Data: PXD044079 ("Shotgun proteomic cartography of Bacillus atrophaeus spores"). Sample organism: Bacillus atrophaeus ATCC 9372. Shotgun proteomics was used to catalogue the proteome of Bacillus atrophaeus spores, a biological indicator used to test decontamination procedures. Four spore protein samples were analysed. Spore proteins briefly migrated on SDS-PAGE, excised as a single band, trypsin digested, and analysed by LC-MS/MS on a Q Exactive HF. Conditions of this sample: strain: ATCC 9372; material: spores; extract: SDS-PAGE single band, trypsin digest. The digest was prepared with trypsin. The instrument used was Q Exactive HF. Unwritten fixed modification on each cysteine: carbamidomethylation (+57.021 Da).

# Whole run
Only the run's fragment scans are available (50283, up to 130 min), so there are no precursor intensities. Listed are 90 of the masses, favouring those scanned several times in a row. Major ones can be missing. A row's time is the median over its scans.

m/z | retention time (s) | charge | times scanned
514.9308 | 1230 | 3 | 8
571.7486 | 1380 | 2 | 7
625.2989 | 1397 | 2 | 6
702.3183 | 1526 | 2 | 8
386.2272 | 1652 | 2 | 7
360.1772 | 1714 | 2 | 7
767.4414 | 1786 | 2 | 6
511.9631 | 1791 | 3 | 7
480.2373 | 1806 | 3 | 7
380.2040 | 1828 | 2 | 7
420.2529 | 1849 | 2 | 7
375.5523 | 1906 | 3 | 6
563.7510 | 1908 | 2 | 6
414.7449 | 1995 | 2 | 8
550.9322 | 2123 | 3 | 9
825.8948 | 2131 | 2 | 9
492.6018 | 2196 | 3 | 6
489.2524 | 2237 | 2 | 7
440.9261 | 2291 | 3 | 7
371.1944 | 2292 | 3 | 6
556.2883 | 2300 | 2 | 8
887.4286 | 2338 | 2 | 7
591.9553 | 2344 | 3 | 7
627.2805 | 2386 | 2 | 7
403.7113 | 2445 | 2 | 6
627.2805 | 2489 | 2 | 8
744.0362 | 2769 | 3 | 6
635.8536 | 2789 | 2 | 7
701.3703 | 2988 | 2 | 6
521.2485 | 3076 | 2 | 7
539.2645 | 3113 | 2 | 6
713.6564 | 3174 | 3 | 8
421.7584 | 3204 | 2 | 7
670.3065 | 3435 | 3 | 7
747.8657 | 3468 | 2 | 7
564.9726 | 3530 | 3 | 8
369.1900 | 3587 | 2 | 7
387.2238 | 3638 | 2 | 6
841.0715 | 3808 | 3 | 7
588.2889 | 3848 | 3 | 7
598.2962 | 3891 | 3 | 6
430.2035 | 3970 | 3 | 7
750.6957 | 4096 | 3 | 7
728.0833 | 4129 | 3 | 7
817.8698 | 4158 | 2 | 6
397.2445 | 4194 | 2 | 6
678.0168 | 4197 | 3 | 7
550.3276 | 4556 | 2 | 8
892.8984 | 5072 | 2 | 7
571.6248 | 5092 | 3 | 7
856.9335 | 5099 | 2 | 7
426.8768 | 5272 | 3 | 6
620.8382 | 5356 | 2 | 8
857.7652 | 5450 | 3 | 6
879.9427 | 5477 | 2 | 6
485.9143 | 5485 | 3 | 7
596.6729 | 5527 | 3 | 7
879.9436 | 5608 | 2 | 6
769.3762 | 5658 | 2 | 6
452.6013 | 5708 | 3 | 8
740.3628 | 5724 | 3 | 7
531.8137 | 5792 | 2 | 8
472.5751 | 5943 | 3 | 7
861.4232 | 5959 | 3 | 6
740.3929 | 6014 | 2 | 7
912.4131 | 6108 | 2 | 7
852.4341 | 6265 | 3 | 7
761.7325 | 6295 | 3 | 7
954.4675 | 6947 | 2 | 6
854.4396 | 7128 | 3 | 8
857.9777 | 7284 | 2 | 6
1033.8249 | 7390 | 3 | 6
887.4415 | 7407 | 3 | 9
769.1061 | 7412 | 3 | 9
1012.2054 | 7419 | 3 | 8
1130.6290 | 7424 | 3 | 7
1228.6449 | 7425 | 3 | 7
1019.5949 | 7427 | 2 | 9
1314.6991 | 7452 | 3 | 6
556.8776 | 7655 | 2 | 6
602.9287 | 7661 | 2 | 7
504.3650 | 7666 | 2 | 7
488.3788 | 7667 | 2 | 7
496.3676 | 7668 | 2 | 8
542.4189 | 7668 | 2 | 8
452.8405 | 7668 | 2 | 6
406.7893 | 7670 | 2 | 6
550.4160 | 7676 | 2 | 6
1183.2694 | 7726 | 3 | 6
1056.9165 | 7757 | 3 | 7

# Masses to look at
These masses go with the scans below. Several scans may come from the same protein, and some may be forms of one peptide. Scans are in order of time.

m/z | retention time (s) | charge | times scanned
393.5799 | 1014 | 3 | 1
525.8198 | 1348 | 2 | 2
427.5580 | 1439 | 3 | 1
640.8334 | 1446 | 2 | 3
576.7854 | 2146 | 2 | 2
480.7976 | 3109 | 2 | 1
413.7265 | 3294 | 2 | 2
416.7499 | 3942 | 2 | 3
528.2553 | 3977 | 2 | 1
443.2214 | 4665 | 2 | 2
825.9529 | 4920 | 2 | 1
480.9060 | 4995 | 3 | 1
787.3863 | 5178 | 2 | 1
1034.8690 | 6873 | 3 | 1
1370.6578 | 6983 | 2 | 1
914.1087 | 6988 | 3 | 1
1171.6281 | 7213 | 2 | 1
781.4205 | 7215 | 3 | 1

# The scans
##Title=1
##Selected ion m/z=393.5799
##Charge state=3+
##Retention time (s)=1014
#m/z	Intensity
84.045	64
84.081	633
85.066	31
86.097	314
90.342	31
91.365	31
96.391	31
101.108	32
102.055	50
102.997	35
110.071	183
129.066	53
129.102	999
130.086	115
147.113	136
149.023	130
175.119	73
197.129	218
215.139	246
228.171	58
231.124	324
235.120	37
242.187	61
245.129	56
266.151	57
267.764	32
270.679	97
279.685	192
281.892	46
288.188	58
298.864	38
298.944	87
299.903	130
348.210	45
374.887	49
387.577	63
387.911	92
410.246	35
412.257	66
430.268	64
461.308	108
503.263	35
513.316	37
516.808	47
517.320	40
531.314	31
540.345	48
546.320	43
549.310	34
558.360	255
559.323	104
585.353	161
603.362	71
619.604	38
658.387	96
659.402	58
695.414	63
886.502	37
Best hit: EILKHPSVKK
Probability: 99%
Not ruled out: none
Interpreted peaks:
147.113  y1
461.308  y4
558.360  y5
279.685  y5^2
695.414  y6
348.210  y6^2
412.257  y7^2
516.808  b9^2
129.102  y1-H2O
130.086  y1-NH3
540.345  y5-H2O
270.679  y5-H2O^2
603.362  b5-H2O
886.502  b8-H2O
102.055  a1
215.139  a2
387.577  precursor-H2O^3
387.911  precursor-NH3^3
84.045  immonium E-H2O
84.081  immonium K-NH3
86.097  immonium L/I
101.108  immonium K
110.071  immonium H

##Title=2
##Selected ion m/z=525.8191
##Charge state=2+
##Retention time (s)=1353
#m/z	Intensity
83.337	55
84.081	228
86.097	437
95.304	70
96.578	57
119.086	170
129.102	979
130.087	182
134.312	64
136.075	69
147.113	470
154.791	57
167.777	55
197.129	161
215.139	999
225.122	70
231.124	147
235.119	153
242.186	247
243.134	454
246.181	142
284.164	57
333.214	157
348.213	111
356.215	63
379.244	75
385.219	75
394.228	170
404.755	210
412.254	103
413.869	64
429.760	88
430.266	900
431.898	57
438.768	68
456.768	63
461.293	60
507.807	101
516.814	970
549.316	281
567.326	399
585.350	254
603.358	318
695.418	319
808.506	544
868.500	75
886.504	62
Against scan 1, this peptide measures about 128.09 Da lighter. Shared peaks include scan 1's y1. Moved by the same mass, divided by the ion's charge: scan 1's y4 to 333.214 (y3 here), y5 to 430.266 (y4 here), y6 to 567.326 (y5 here), y6^2 to 284.164 (y5^2 here), y7^2 to 348.213 (y6^2 here).
Best hit: EILKHPSVK
Probability: 99%
Not ruled out: none
Interpreted peaks:
147.113  y1
246.181  y2
333.214  y3
430.266  y4
567.326  y5
284.164  y5^2
695.418  y6
348.213  y6^2
808.506  y7
404.755  y7^2
461.293  y8^2
243.134  b2
356.215  b3
129.102  y1-H2O
130.087  y1-NH3
412.254  y4-H2O
549.316  y5-H2O
225.122  b2-H2O
603.358  b5-H2O
394.228  b7-H2O^2
886.504  b8-H2O
215.139  a2
516.814  precursor-H2O^2
235.119  int HP
242.186  int LK
379.244  int LKH
84.081  immonium K-NH3
86.097  immonium L/I

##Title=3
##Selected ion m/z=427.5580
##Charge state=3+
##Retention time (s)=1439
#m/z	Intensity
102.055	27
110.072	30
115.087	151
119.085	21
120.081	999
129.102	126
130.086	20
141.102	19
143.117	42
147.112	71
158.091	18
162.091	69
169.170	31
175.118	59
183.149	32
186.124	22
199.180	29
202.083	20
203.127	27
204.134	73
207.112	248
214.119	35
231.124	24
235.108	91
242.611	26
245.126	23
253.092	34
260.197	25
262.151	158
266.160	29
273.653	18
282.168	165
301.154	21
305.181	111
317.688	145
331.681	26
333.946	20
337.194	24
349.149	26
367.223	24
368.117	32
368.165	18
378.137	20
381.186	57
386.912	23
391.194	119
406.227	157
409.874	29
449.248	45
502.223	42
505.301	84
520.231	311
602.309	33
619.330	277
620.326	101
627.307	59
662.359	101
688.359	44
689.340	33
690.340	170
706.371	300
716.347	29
Best hit: KHDPLAVEESR
Probability: 99%
Not ruled out: none
Interpreted peaks:
175.118  y1
262.151  y2
391.194  y3
520.231  y4
690.340  y6
266.160  b2
381.186  b3
662.359  b6
331.681  b6^2
158.091  y1-NH3
245.126  y2-NH3
502.223  y4-H2O
102.055  immonium E
110.072  immonium H

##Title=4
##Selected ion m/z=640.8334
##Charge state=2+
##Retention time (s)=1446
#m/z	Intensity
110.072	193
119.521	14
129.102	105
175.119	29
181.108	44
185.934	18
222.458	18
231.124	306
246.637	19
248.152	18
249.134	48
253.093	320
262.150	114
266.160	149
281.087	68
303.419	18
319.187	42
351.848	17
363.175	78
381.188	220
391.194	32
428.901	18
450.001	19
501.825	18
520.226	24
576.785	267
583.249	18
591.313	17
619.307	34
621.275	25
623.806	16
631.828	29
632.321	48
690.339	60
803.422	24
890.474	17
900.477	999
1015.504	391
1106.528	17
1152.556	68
The same neutral mass as scan 3, at another charge and at about the same time. The peaks in common include that scan's b2, b3, y1, y2, y3 and y6.
Best hit: KHDPLAVEESR
Probability: 99%
Not ruled out: none
Interpreted peaks:
175.119  y1
262.150  y2
391.194  y3
619.307  y5
690.339  y6
803.422  y7
900.477  y8
1015.504  y9
1152.556  y10
576.785  y10^2
266.160  b2
381.188  b3
890.474  b8
248.152  b2-H2O
249.134  b2-NH3
363.175  b3-H2O
631.828  precursor-H2O^2
632.321  precursor-NH3^2
253.093  int HD
110.072  immonium H

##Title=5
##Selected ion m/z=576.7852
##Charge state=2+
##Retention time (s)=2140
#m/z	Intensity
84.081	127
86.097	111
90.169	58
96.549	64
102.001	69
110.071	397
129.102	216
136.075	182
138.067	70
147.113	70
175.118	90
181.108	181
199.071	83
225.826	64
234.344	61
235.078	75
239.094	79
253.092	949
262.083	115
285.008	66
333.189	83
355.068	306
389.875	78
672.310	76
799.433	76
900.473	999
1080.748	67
Against scan 4, this peptide measures about 128.10 Da lighter. Shared peaks include that scan's y1 and y8. Shifted by that mass: that scan's b3 to 253.092 (b2 here).
Best hit: HDPLAVEESR
Probability: 60%
Not ruled out: anything else 40%
Interpreted peaks:
175.118  y1
900.473  y8
253.092  b2
235.078  b2-H2O
86.097  immonium L/I
110.071  immonium H

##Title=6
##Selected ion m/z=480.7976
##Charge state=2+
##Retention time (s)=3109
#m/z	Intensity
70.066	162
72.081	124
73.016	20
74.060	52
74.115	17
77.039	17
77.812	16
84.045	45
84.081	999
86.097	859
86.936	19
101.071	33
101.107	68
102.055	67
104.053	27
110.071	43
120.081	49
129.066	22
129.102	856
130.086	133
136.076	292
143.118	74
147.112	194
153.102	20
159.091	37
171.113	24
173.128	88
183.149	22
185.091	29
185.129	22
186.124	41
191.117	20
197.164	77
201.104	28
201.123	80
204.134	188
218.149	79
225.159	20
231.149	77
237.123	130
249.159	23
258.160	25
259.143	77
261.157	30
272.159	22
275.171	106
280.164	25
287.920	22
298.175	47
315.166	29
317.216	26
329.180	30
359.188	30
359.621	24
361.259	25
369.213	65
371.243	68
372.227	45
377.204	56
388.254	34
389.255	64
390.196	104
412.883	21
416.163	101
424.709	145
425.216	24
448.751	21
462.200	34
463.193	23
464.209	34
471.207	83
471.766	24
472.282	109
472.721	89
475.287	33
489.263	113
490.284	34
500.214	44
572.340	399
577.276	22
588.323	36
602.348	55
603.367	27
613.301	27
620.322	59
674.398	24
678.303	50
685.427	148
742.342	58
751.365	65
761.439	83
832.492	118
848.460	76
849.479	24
Best hit: KFLPSIAGK
Probability: 99%
Not ruled out: none
Interpreted peaks:
147.112  y1
204.134  y2
275.171  y3
388.254  y4
475.287  y5
572.340  y6
685.427  y7
832.492  y8
389.255  b3
129.102  y1-H2O
130.086  y1-NH3
186.124  y2-H2O
258.160  b2-H2O
259.143  b2-NH3
371.243  b3-H2O
372.227  b3-NH3
101.107  a1
361.259  a3
472.282  precursor-NH3^2
272.159  int SIA
280.164  int LPS-H2O
298.175  int LPS
329.180  int SIAG
369.213  int PSIA
70.066  immonium P
84.081  immonium K-NH3
86.097  immonium L/I
120.081  immonium F

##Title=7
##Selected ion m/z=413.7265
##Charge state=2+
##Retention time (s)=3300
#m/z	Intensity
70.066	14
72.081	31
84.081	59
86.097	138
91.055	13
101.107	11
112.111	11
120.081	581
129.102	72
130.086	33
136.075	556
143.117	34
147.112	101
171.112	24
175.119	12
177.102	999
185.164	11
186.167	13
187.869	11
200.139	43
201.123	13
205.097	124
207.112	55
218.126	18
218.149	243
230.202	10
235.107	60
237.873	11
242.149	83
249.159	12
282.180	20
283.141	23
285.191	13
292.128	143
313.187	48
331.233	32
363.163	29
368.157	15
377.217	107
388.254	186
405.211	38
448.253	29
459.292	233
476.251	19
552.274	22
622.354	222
Best hit: GFYAGIAK
Probability: 99%
Not ruled out: none
Interpreted peaks:
147.112  y1
218.149  y2
331.233  y3
388.254  y4
459.292  y5
622.354  y6
205.097  b2
368.157  b3
129.102  y1-H2O
130.086  y1-NH3
200.139  y2-H2O
201.123  y2-NH3
177.102  a2
405.211  precursor-NH3^2
143.117  int GI-CO
171.112  int GI
207.112  int YA-CO
235.107  int YA
242.149  int AGI
292.128  int YAG
313.187  int AGIA
84.081  immonium K-NH3
86.097  immonium L/I
101.107  immonium K
120.081  immonium F
136.075  immonium Y

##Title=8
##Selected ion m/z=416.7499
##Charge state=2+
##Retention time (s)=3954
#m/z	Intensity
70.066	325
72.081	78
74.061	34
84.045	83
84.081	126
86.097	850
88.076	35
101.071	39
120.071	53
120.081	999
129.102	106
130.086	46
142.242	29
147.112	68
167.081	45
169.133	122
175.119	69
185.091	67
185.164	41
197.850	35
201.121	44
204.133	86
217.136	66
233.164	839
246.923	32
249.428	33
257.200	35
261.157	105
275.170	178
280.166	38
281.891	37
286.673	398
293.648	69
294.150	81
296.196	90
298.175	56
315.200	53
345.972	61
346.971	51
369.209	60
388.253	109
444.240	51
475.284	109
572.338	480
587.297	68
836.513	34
Relative to scan 6, the neutral mass is about 128.10 Da lighter. Recurring here: scan 6's y1, y2, y3, y4, y5 and y6. Shifted by that mass: scan 6's b3 to 261.157 (b2 here).
Best hit: FLPSIAGK
Probability: 99%
Not ruled out: none
Interpreted peaks:
147.112  y1
204.133  y2
275.170  y3
388.253  y4
475.284  y5
572.338  y6
286.673  y6^2
261.157  b2
129.102  y1-H2O
130.086  y1-NH3
233.164  a2
167.081  int PS-H2O
185.091  int PS
201.121  int SI
280.166  int LPS-H2O
298.175  int LPS
369.209  int PSIA
70.066  immonium P
84.081  immonium K-NH3
86.097  immonium L/I
120.081  immonium F

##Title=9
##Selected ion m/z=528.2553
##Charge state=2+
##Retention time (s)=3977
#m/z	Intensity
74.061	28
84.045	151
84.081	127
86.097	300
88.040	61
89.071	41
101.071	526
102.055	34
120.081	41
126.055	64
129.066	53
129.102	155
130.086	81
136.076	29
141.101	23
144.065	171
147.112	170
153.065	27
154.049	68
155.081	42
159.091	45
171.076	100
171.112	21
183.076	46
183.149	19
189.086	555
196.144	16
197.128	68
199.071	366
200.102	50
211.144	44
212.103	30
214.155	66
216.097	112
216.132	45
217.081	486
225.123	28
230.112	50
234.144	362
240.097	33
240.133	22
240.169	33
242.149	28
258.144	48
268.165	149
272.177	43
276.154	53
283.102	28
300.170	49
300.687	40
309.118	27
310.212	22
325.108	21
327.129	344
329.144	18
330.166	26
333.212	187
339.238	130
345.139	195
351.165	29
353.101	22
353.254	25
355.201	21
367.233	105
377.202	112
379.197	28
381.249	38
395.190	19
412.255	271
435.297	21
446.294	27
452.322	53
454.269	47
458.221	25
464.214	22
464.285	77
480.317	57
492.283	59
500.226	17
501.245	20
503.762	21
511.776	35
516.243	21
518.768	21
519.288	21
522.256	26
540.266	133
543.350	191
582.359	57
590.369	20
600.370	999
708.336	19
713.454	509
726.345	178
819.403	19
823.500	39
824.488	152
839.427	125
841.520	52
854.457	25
Best hit: SELWYTEK
Probability: 99%
Not ruled out: none
Interpreted peaks:
147.112  y1
276.154  y2
377.202  y3
540.266  y4
726.345  y5
839.427  y6
217.081  b2
330.166  b3
516.243  b4
129.102  y1-H2O
130.086  y1-NH3
258.144  y2-H2O
522.256  y4-H2O
708.336  y5-H2O
199.071  b2-H2O
189.086  a2
74.061  immonium T
84.045  immonium E-H2O
84.081  immonium K-NH3
86.097  immonium L/I
102.055  immonium E
136.076  immonium Y
159.091  immonium W

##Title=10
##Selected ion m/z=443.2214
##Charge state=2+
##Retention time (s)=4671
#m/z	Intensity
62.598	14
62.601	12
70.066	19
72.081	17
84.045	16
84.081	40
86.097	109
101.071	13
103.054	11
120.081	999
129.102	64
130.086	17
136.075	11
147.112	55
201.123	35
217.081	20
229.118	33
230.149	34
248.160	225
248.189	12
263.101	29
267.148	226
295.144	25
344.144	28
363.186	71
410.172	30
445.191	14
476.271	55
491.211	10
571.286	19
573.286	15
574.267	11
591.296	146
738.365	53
Best hit: FFDIDTK
Probability: 99%
Not ruled out: none
Interpreted peaks:
147.112  y1
248.160  y2
363.186  y3
476.271  y4
591.296  y5
738.365  y6
295.144  b2
410.172  b3
129.102  y1-H2O
130.086  y1-NH3
230.149  y2-H2O
573.286  y5-H2O
574.267  y5-NH3
267.148  a2
201.123  int DI-CO
217.081  int DT
229.118  int DI
263.101  int FD
344.144  int DID
445.191  int DIDT
491.211  int FDID
84.081  immonium K-NH3
86.097  immonium L/I
120.081  immonium F

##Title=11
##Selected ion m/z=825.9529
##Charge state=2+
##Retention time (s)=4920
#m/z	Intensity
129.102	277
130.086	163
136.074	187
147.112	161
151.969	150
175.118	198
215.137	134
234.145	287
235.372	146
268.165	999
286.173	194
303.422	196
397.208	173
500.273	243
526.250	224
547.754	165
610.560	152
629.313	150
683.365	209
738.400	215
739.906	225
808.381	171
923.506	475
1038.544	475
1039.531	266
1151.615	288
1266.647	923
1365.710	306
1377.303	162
Best hit: ATLVDIDGKVIEYSK
Probability: 99%
Not ruled out: none
Interpreted peaks:
147.112  y1
234.145  y2
397.208  y3
526.250  y4
738.400  y6
923.506  y8
1038.544  y9
1151.615  y10
1266.647  y11
1365.710  y12
683.365  y12^2
739.906  y13^2
286.173  b3
500.273  b5
129.102  y1-H2O
130.086  y1-NH3
268.165  b3-H2O
215.137  int TL
136.074  immonium Y

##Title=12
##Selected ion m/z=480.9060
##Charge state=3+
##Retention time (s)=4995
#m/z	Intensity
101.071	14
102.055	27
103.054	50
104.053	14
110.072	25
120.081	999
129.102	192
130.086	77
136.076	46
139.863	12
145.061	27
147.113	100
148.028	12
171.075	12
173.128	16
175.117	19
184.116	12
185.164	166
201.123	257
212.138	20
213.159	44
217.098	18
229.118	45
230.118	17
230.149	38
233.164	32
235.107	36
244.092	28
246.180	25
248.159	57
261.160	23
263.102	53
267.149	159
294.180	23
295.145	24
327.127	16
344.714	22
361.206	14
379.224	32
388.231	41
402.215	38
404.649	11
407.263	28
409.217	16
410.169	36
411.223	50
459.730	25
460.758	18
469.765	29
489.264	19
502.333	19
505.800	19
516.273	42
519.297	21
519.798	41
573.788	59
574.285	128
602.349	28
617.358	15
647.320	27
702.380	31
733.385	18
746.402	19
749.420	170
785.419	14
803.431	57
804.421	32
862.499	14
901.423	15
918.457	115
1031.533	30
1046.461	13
Compared with scan 10, the neutral mass is about 555.27 Da heavier. Shared peaks include scan 10's b2, b3, y1 and y2. Moved by the same mass: scan 10's y3 to 918.457 (y7 here), y4 to 1031.533 (y8 here).
Best hit: FFDIDTKYYTK
Probability: 99%
Not ruled out: none
Interpreted peaks:
147.113  y1
248.159  y2
411.223  y3
574.285  y4
702.380  y5
803.431  y6
402.215  y6^2
918.457  y7
459.730  y7^2
1031.533  y8
516.273  y8^2
573.788  y9^2
647.320  y10^2
295.145  b2
410.169  b3
129.102  y1-H2O
130.086  y1-NH3
230.149  y2-H2O
785.419  y6-H2O
901.423  y7-NH3
267.149  a2
201.123  int DI-CO
229.118  int DI
235.107  int FD-CO
263.102  int FD
120.081  immonium F
136.076  immonium Y
Probably mixed in: VIFLQDVK, 2+, precursor 481.29. Ions: b2 213.159, y2 246.180, y3 361.206, y4 489.264, y5 602.349, y6 749.420, y7 862.499

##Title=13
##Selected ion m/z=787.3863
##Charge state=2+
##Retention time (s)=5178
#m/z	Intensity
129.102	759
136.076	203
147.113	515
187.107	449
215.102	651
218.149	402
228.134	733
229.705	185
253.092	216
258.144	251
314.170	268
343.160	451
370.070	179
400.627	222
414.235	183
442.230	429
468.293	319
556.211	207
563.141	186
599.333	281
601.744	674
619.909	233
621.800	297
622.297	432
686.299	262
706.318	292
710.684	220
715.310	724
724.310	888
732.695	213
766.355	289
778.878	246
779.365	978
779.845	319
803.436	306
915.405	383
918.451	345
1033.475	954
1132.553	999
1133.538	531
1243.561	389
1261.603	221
Best hit: VDVQVDDGFMHIAK
Probability: 99%
Not ruled out: none
Interpreted peaks:
147.113  y1
218.149  y2
468.293  y4
599.333  y5
918.451  y8
1033.475  y9
1132.553  y10
215.102  b2
314.170  b3
442.230  b4
129.102  y1-H2O
621.800  y11-H2O^2
622.297  y11-NH3^2
187.107  a2
414.235  a4
778.878  precursor-NH3^2
228.134  int VQ
343.160  int DVQ

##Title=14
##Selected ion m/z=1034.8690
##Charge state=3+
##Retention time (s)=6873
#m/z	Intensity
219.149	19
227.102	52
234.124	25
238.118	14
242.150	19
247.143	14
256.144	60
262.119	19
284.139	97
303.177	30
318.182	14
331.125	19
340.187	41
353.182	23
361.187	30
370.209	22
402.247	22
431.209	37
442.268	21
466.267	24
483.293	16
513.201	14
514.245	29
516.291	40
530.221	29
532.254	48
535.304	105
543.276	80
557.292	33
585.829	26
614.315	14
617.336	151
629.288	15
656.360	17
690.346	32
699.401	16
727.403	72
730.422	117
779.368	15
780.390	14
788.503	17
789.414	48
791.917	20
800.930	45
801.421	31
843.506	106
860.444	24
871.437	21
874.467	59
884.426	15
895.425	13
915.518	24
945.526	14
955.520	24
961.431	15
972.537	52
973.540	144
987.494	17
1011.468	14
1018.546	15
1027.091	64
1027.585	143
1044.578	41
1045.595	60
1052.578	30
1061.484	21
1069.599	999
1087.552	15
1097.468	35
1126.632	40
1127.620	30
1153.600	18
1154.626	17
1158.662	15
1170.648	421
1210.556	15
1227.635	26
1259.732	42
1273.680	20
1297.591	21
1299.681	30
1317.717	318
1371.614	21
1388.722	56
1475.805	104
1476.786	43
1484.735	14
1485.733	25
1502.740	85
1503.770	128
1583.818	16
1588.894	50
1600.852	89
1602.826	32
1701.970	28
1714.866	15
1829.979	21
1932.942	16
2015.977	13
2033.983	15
Best hit: ALKEDGIFVAQTDNPWFTPELITNVQR
Probability: 99%
Not ruled out: none
Interpreted peaks:
303.177  y2
402.247  y3
516.291  y4
617.336  y5
730.422  y6
843.506  y7
972.537  y8
1069.599  y9
535.304  y9^2
1170.648  y10
585.829  y10^2
1317.717  y11
1600.852  y13
800.930  y13^2
442.268  b4
557.292  b5
614.315  b6
727.403  b7
874.467  b8
973.540  b9
1044.578  b10
1273.680  b12
1388.722  b13
1502.740  b14
1932.942  b17
2033.983  b18
1052.578  y9-NH3
1583.818  y13-NH3
791.917  y13-H2O^2
955.520  b9-H2O
1154.626  b11-H2O
1484.735  b14-H2O
1485.733  b14-NH3
884.426  b16-H2O^2
2015.977  b18-H2O
699.401  a7
219.149  int FV-CO
227.102  int PE
247.143  int FV
256.144  int PW-CO
284.139  int PW
318.182  int GIF
331.125  int TDN
340.187  int PEL
431.209  int PWF
532.254  int PWFT

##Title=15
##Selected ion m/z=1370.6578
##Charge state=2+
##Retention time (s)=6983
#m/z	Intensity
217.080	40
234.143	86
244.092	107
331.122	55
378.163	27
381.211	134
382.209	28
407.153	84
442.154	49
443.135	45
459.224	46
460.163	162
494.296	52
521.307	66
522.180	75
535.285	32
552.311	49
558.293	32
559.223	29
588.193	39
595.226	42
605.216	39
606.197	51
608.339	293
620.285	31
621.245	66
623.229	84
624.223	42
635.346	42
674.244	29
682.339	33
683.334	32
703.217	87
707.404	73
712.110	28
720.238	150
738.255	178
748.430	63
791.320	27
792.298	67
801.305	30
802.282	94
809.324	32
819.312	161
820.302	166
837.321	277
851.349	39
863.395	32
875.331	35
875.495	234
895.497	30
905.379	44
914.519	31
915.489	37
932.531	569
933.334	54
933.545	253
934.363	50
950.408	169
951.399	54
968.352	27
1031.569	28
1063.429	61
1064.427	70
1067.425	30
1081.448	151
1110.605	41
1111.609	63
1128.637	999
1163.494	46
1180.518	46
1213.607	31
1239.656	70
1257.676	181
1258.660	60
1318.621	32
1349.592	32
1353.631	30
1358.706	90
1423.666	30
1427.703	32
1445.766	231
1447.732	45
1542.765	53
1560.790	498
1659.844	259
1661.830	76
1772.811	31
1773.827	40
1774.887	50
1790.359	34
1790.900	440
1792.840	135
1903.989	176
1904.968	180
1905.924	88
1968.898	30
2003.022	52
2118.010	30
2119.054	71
Best hit: SENEYDVIMVDSTEPVGPAVNLFSK
Probability: 99%
Not ruled out: none
Interpreted peaks:
234.143  y2
381.211  y3
494.296  y4
608.339  y5
707.404  y6
875.495  y8
932.531  y9
1031.569  y10
1128.637  y11
1257.676  y12
1358.706  y13
1445.766  y14
1560.790  y15
1659.844  y16
1790.900  y17
1903.989  y18
2003.022  y19
217.080  b2
331.122  b3
460.163  b4
623.229  b5
738.255  b6
837.321  b7
950.408  b8
1081.448  b9
1180.518  b10
914.519  y9-H2O
915.489  y9-NH3
1111.609  y11-NH3
1239.656  y12-H2O
1542.765  y15-H2O
1318.621  y24-NH3^2
442.154  b4-H2O
443.135  b4-NH3
605.216  b5-H2O
606.197  b5-NH3
720.238  b6-H2O
819.312  b7-H2O
820.302  b7-NH3
1063.429  b9-H2O
1064.427  b9-NH3
1163.494  b10-NH3
809.324  a7
244.092  int EN
378.163  int YDV
382.209  int PAVN
407.153  int NEY
459.224  int DVIM
521.307  int PVGPAV
522.180  int NEYD

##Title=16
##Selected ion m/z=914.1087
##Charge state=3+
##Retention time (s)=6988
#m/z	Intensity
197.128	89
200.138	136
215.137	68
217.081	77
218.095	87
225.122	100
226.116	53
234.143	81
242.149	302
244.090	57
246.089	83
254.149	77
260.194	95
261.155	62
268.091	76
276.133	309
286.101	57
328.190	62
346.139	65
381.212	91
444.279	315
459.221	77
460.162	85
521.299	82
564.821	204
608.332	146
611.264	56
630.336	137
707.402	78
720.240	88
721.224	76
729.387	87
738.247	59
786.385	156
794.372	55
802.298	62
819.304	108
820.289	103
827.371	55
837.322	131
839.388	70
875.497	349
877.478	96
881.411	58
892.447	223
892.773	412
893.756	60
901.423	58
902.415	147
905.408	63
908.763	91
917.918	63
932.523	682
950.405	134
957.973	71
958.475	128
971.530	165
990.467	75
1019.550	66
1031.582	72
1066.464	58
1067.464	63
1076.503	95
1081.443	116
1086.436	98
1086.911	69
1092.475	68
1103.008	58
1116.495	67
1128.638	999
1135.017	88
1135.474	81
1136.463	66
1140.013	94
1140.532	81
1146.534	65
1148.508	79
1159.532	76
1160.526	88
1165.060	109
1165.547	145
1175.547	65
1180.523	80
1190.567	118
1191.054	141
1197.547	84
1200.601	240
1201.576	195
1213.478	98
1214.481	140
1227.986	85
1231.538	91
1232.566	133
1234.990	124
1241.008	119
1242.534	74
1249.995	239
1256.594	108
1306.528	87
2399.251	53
Same neutral mass as scan 15, at another charge and at about the same time. The peaks in common include scan 15's y2, y3, y5, y6, y8, y9, y10 and y11.
Best hit: SENEYDVIMVDSTEPVGPAVNLFSK
Probability: 99%
Not ruled out: none
Interpreted peaks:
234.143  y2
381.212  y3
608.332  y5
707.402  y6
875.497  y8
932.523  y9
1031.582  y10
1128.638  y11
564.821  y11^2
217.081  b2
460.162  b4
738.247  b6
837.322  b7
950.405  b8
1081.443  b9
1180.523  b10
720.240  b6-H2O
721.224  b6-NH3
819.304  b7-H2O
820.289  b7-NH3
226.116  int GPA
254.149  int PVG
346.139  int MVD
459.221  int DVIM

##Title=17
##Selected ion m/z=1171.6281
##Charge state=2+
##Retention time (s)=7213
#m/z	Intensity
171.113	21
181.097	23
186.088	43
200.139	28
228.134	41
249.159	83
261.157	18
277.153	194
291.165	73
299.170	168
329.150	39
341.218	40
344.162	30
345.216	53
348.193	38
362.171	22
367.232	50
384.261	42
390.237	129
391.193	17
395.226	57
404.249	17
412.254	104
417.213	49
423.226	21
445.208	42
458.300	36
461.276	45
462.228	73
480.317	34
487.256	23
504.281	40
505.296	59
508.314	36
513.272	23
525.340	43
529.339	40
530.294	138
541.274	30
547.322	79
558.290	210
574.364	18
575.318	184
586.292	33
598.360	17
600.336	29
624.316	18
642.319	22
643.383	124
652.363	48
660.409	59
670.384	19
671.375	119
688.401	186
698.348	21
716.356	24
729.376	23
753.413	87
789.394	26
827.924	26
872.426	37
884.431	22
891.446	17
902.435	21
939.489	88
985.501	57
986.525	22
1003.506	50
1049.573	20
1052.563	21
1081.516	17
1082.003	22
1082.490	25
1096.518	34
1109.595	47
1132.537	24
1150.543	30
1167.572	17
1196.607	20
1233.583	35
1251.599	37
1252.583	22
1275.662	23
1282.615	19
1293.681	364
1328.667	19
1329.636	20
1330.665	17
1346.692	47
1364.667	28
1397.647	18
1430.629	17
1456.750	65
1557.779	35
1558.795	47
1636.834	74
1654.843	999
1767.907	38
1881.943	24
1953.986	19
Best hit: LYLANIPTYPSGLWTFTIGSK
Probability: 99%
Not ruled out: none
Interpreted peaks:
291.165  y3
404.249  y4
505.296  y5
652.363  y6
753.413  y7
939.489  y8
1052.563  y9
1109.595  y10
1293.681  y12
1456.750  y13
1557.779  y14
1654.843  y15
827.924  y15^2
277.153  b2
390.237  b3
461.276  b4
575.318  b5
688.401  b6
1049.573  b9
1275.662  y12-H2O
1636.834  y15-H2O
558.290  b5-NH3
670.384  b6-H2O
671.375  b6-NH3
249.159  a2
547.322  a5
660.409  a6
171.113  int GL
186.088  int AN
200.139  int NI-CO
228.134  int NI
299.170  int LAN
344.162  int PTY-H2O
348.193  int YLA
362.171  int PTY
412.254  int LANI
541.274  int PSGLW
642.319  int PSGLWT
1558.795  y14+i

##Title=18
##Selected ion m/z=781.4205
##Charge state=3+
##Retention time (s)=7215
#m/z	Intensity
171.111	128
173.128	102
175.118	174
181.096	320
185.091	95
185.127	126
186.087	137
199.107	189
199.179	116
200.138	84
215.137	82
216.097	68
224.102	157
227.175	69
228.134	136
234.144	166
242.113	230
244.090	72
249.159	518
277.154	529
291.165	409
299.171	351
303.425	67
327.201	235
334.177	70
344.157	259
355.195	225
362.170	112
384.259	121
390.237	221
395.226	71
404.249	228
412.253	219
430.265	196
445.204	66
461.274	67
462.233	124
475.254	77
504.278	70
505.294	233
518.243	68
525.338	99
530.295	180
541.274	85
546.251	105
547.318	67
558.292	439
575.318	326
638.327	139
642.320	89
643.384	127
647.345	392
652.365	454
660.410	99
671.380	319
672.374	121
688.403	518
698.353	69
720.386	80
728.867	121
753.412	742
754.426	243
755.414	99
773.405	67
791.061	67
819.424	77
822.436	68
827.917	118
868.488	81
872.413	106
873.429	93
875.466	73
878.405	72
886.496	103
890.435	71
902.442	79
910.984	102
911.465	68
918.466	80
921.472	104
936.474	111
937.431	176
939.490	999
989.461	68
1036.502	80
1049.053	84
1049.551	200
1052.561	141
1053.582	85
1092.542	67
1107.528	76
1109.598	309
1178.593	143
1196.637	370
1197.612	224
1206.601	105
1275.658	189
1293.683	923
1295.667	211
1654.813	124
The same neutral mass as scan 17, at another charge and at about the same time. Shared peaks include that scan's y5, y6, y7, y8, y9, y10, y12 and y15^2.
Best hit: LYLANIPTYPSGLWTFTIGSK
Probability: 99%
Not ruled out: none
Interpreted peaks:
234.144  y2
291.165  y3
404.249  y4
505.294  y5
652.365  y6
753.412  y7
939.490  y8
1052.561  y9
1109.598  y10
1196.637  y11
1293.683  y12
647.345  y12^2
728.867  y13^2
827.917  y15^2
277.154  b2
390.237  b3
461.274  b4
575.318  b5
688.403  b6
886.496  b8
1049.551  b9
921.472  y8-H2O
1275.658  y12-H2O
819.424  y15-NH3^2
875.466  y16-H2O^2
558.292  b5-NH3
671.380  b6-NH3
868.488  b8-H2O
249.159  a2
547.318  a5
660.410  a6
171.111  int GL
181.096  int PT-H2O
185.091  int PS
185.127  int LA
186.087  int AN
199.107  int PT
200.138  int NI-CO
215.137  int TI
224.102  int PSG-H2O
228.134  int NI
242.113  int PSG
299.171  int LAN
344.157  int PTY-H2O
355.195  int PSGL
362.170  int PTY
412.253  int LANI
462.233  int YLAN
475.254  int IPTY
541.274  int PSGLW
546.251  int PTYPS
642.320  int PSGLWT

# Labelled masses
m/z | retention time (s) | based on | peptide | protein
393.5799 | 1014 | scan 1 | EILKHPSVKK | speE
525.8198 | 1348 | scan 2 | EILKHPSVK | speE
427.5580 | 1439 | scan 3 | KHDPLAVEESR | speE
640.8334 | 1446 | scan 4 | KHDPLAVEESR | speE
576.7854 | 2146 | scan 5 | HDPLAVEESR (uncertain) | speE, if the peptide is right
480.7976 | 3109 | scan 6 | KFLPSIAGK | speE
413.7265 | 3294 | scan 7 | GFYAGIAK | speE
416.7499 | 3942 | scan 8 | FLPSIAGK | speE
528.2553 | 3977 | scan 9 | SELWYTEK | speE
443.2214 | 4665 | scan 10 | FFDIDTK | speE
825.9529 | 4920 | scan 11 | ATLVDIDGKVIEYSK | speE
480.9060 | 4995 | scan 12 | FFDIDTKYYTK | speE
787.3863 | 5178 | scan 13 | VDVQVDDGFMHIAK | speE
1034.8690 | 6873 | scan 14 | ALKEDGIFVAQTDNPWFTPELITNVQR | speE
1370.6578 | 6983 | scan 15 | SENEYDVIMVDSTEPVGPAVNLFSK | speE
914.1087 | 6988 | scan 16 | SENEYDVIMVDSTEPVGPAVNLFSK | speE
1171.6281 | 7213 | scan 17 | LYLANIPTYPSGLWTFTIGSK | speE
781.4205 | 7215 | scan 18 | LYLANIPTYPSGLWTFTIGSK | speE

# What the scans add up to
- Scans 1, 2, 3, 4, 6, 7, 8, 9, 10, 11, 12, 13, 14, 15, 16, 17 and 18: 14 peptides of Polyamine aminopropyltransferase (speE, A0ABN3ZF21). These scans cover residues 2-9, 93-126, 132-205 and 216-258 of its 276 residues. Scan 5 may belong here too.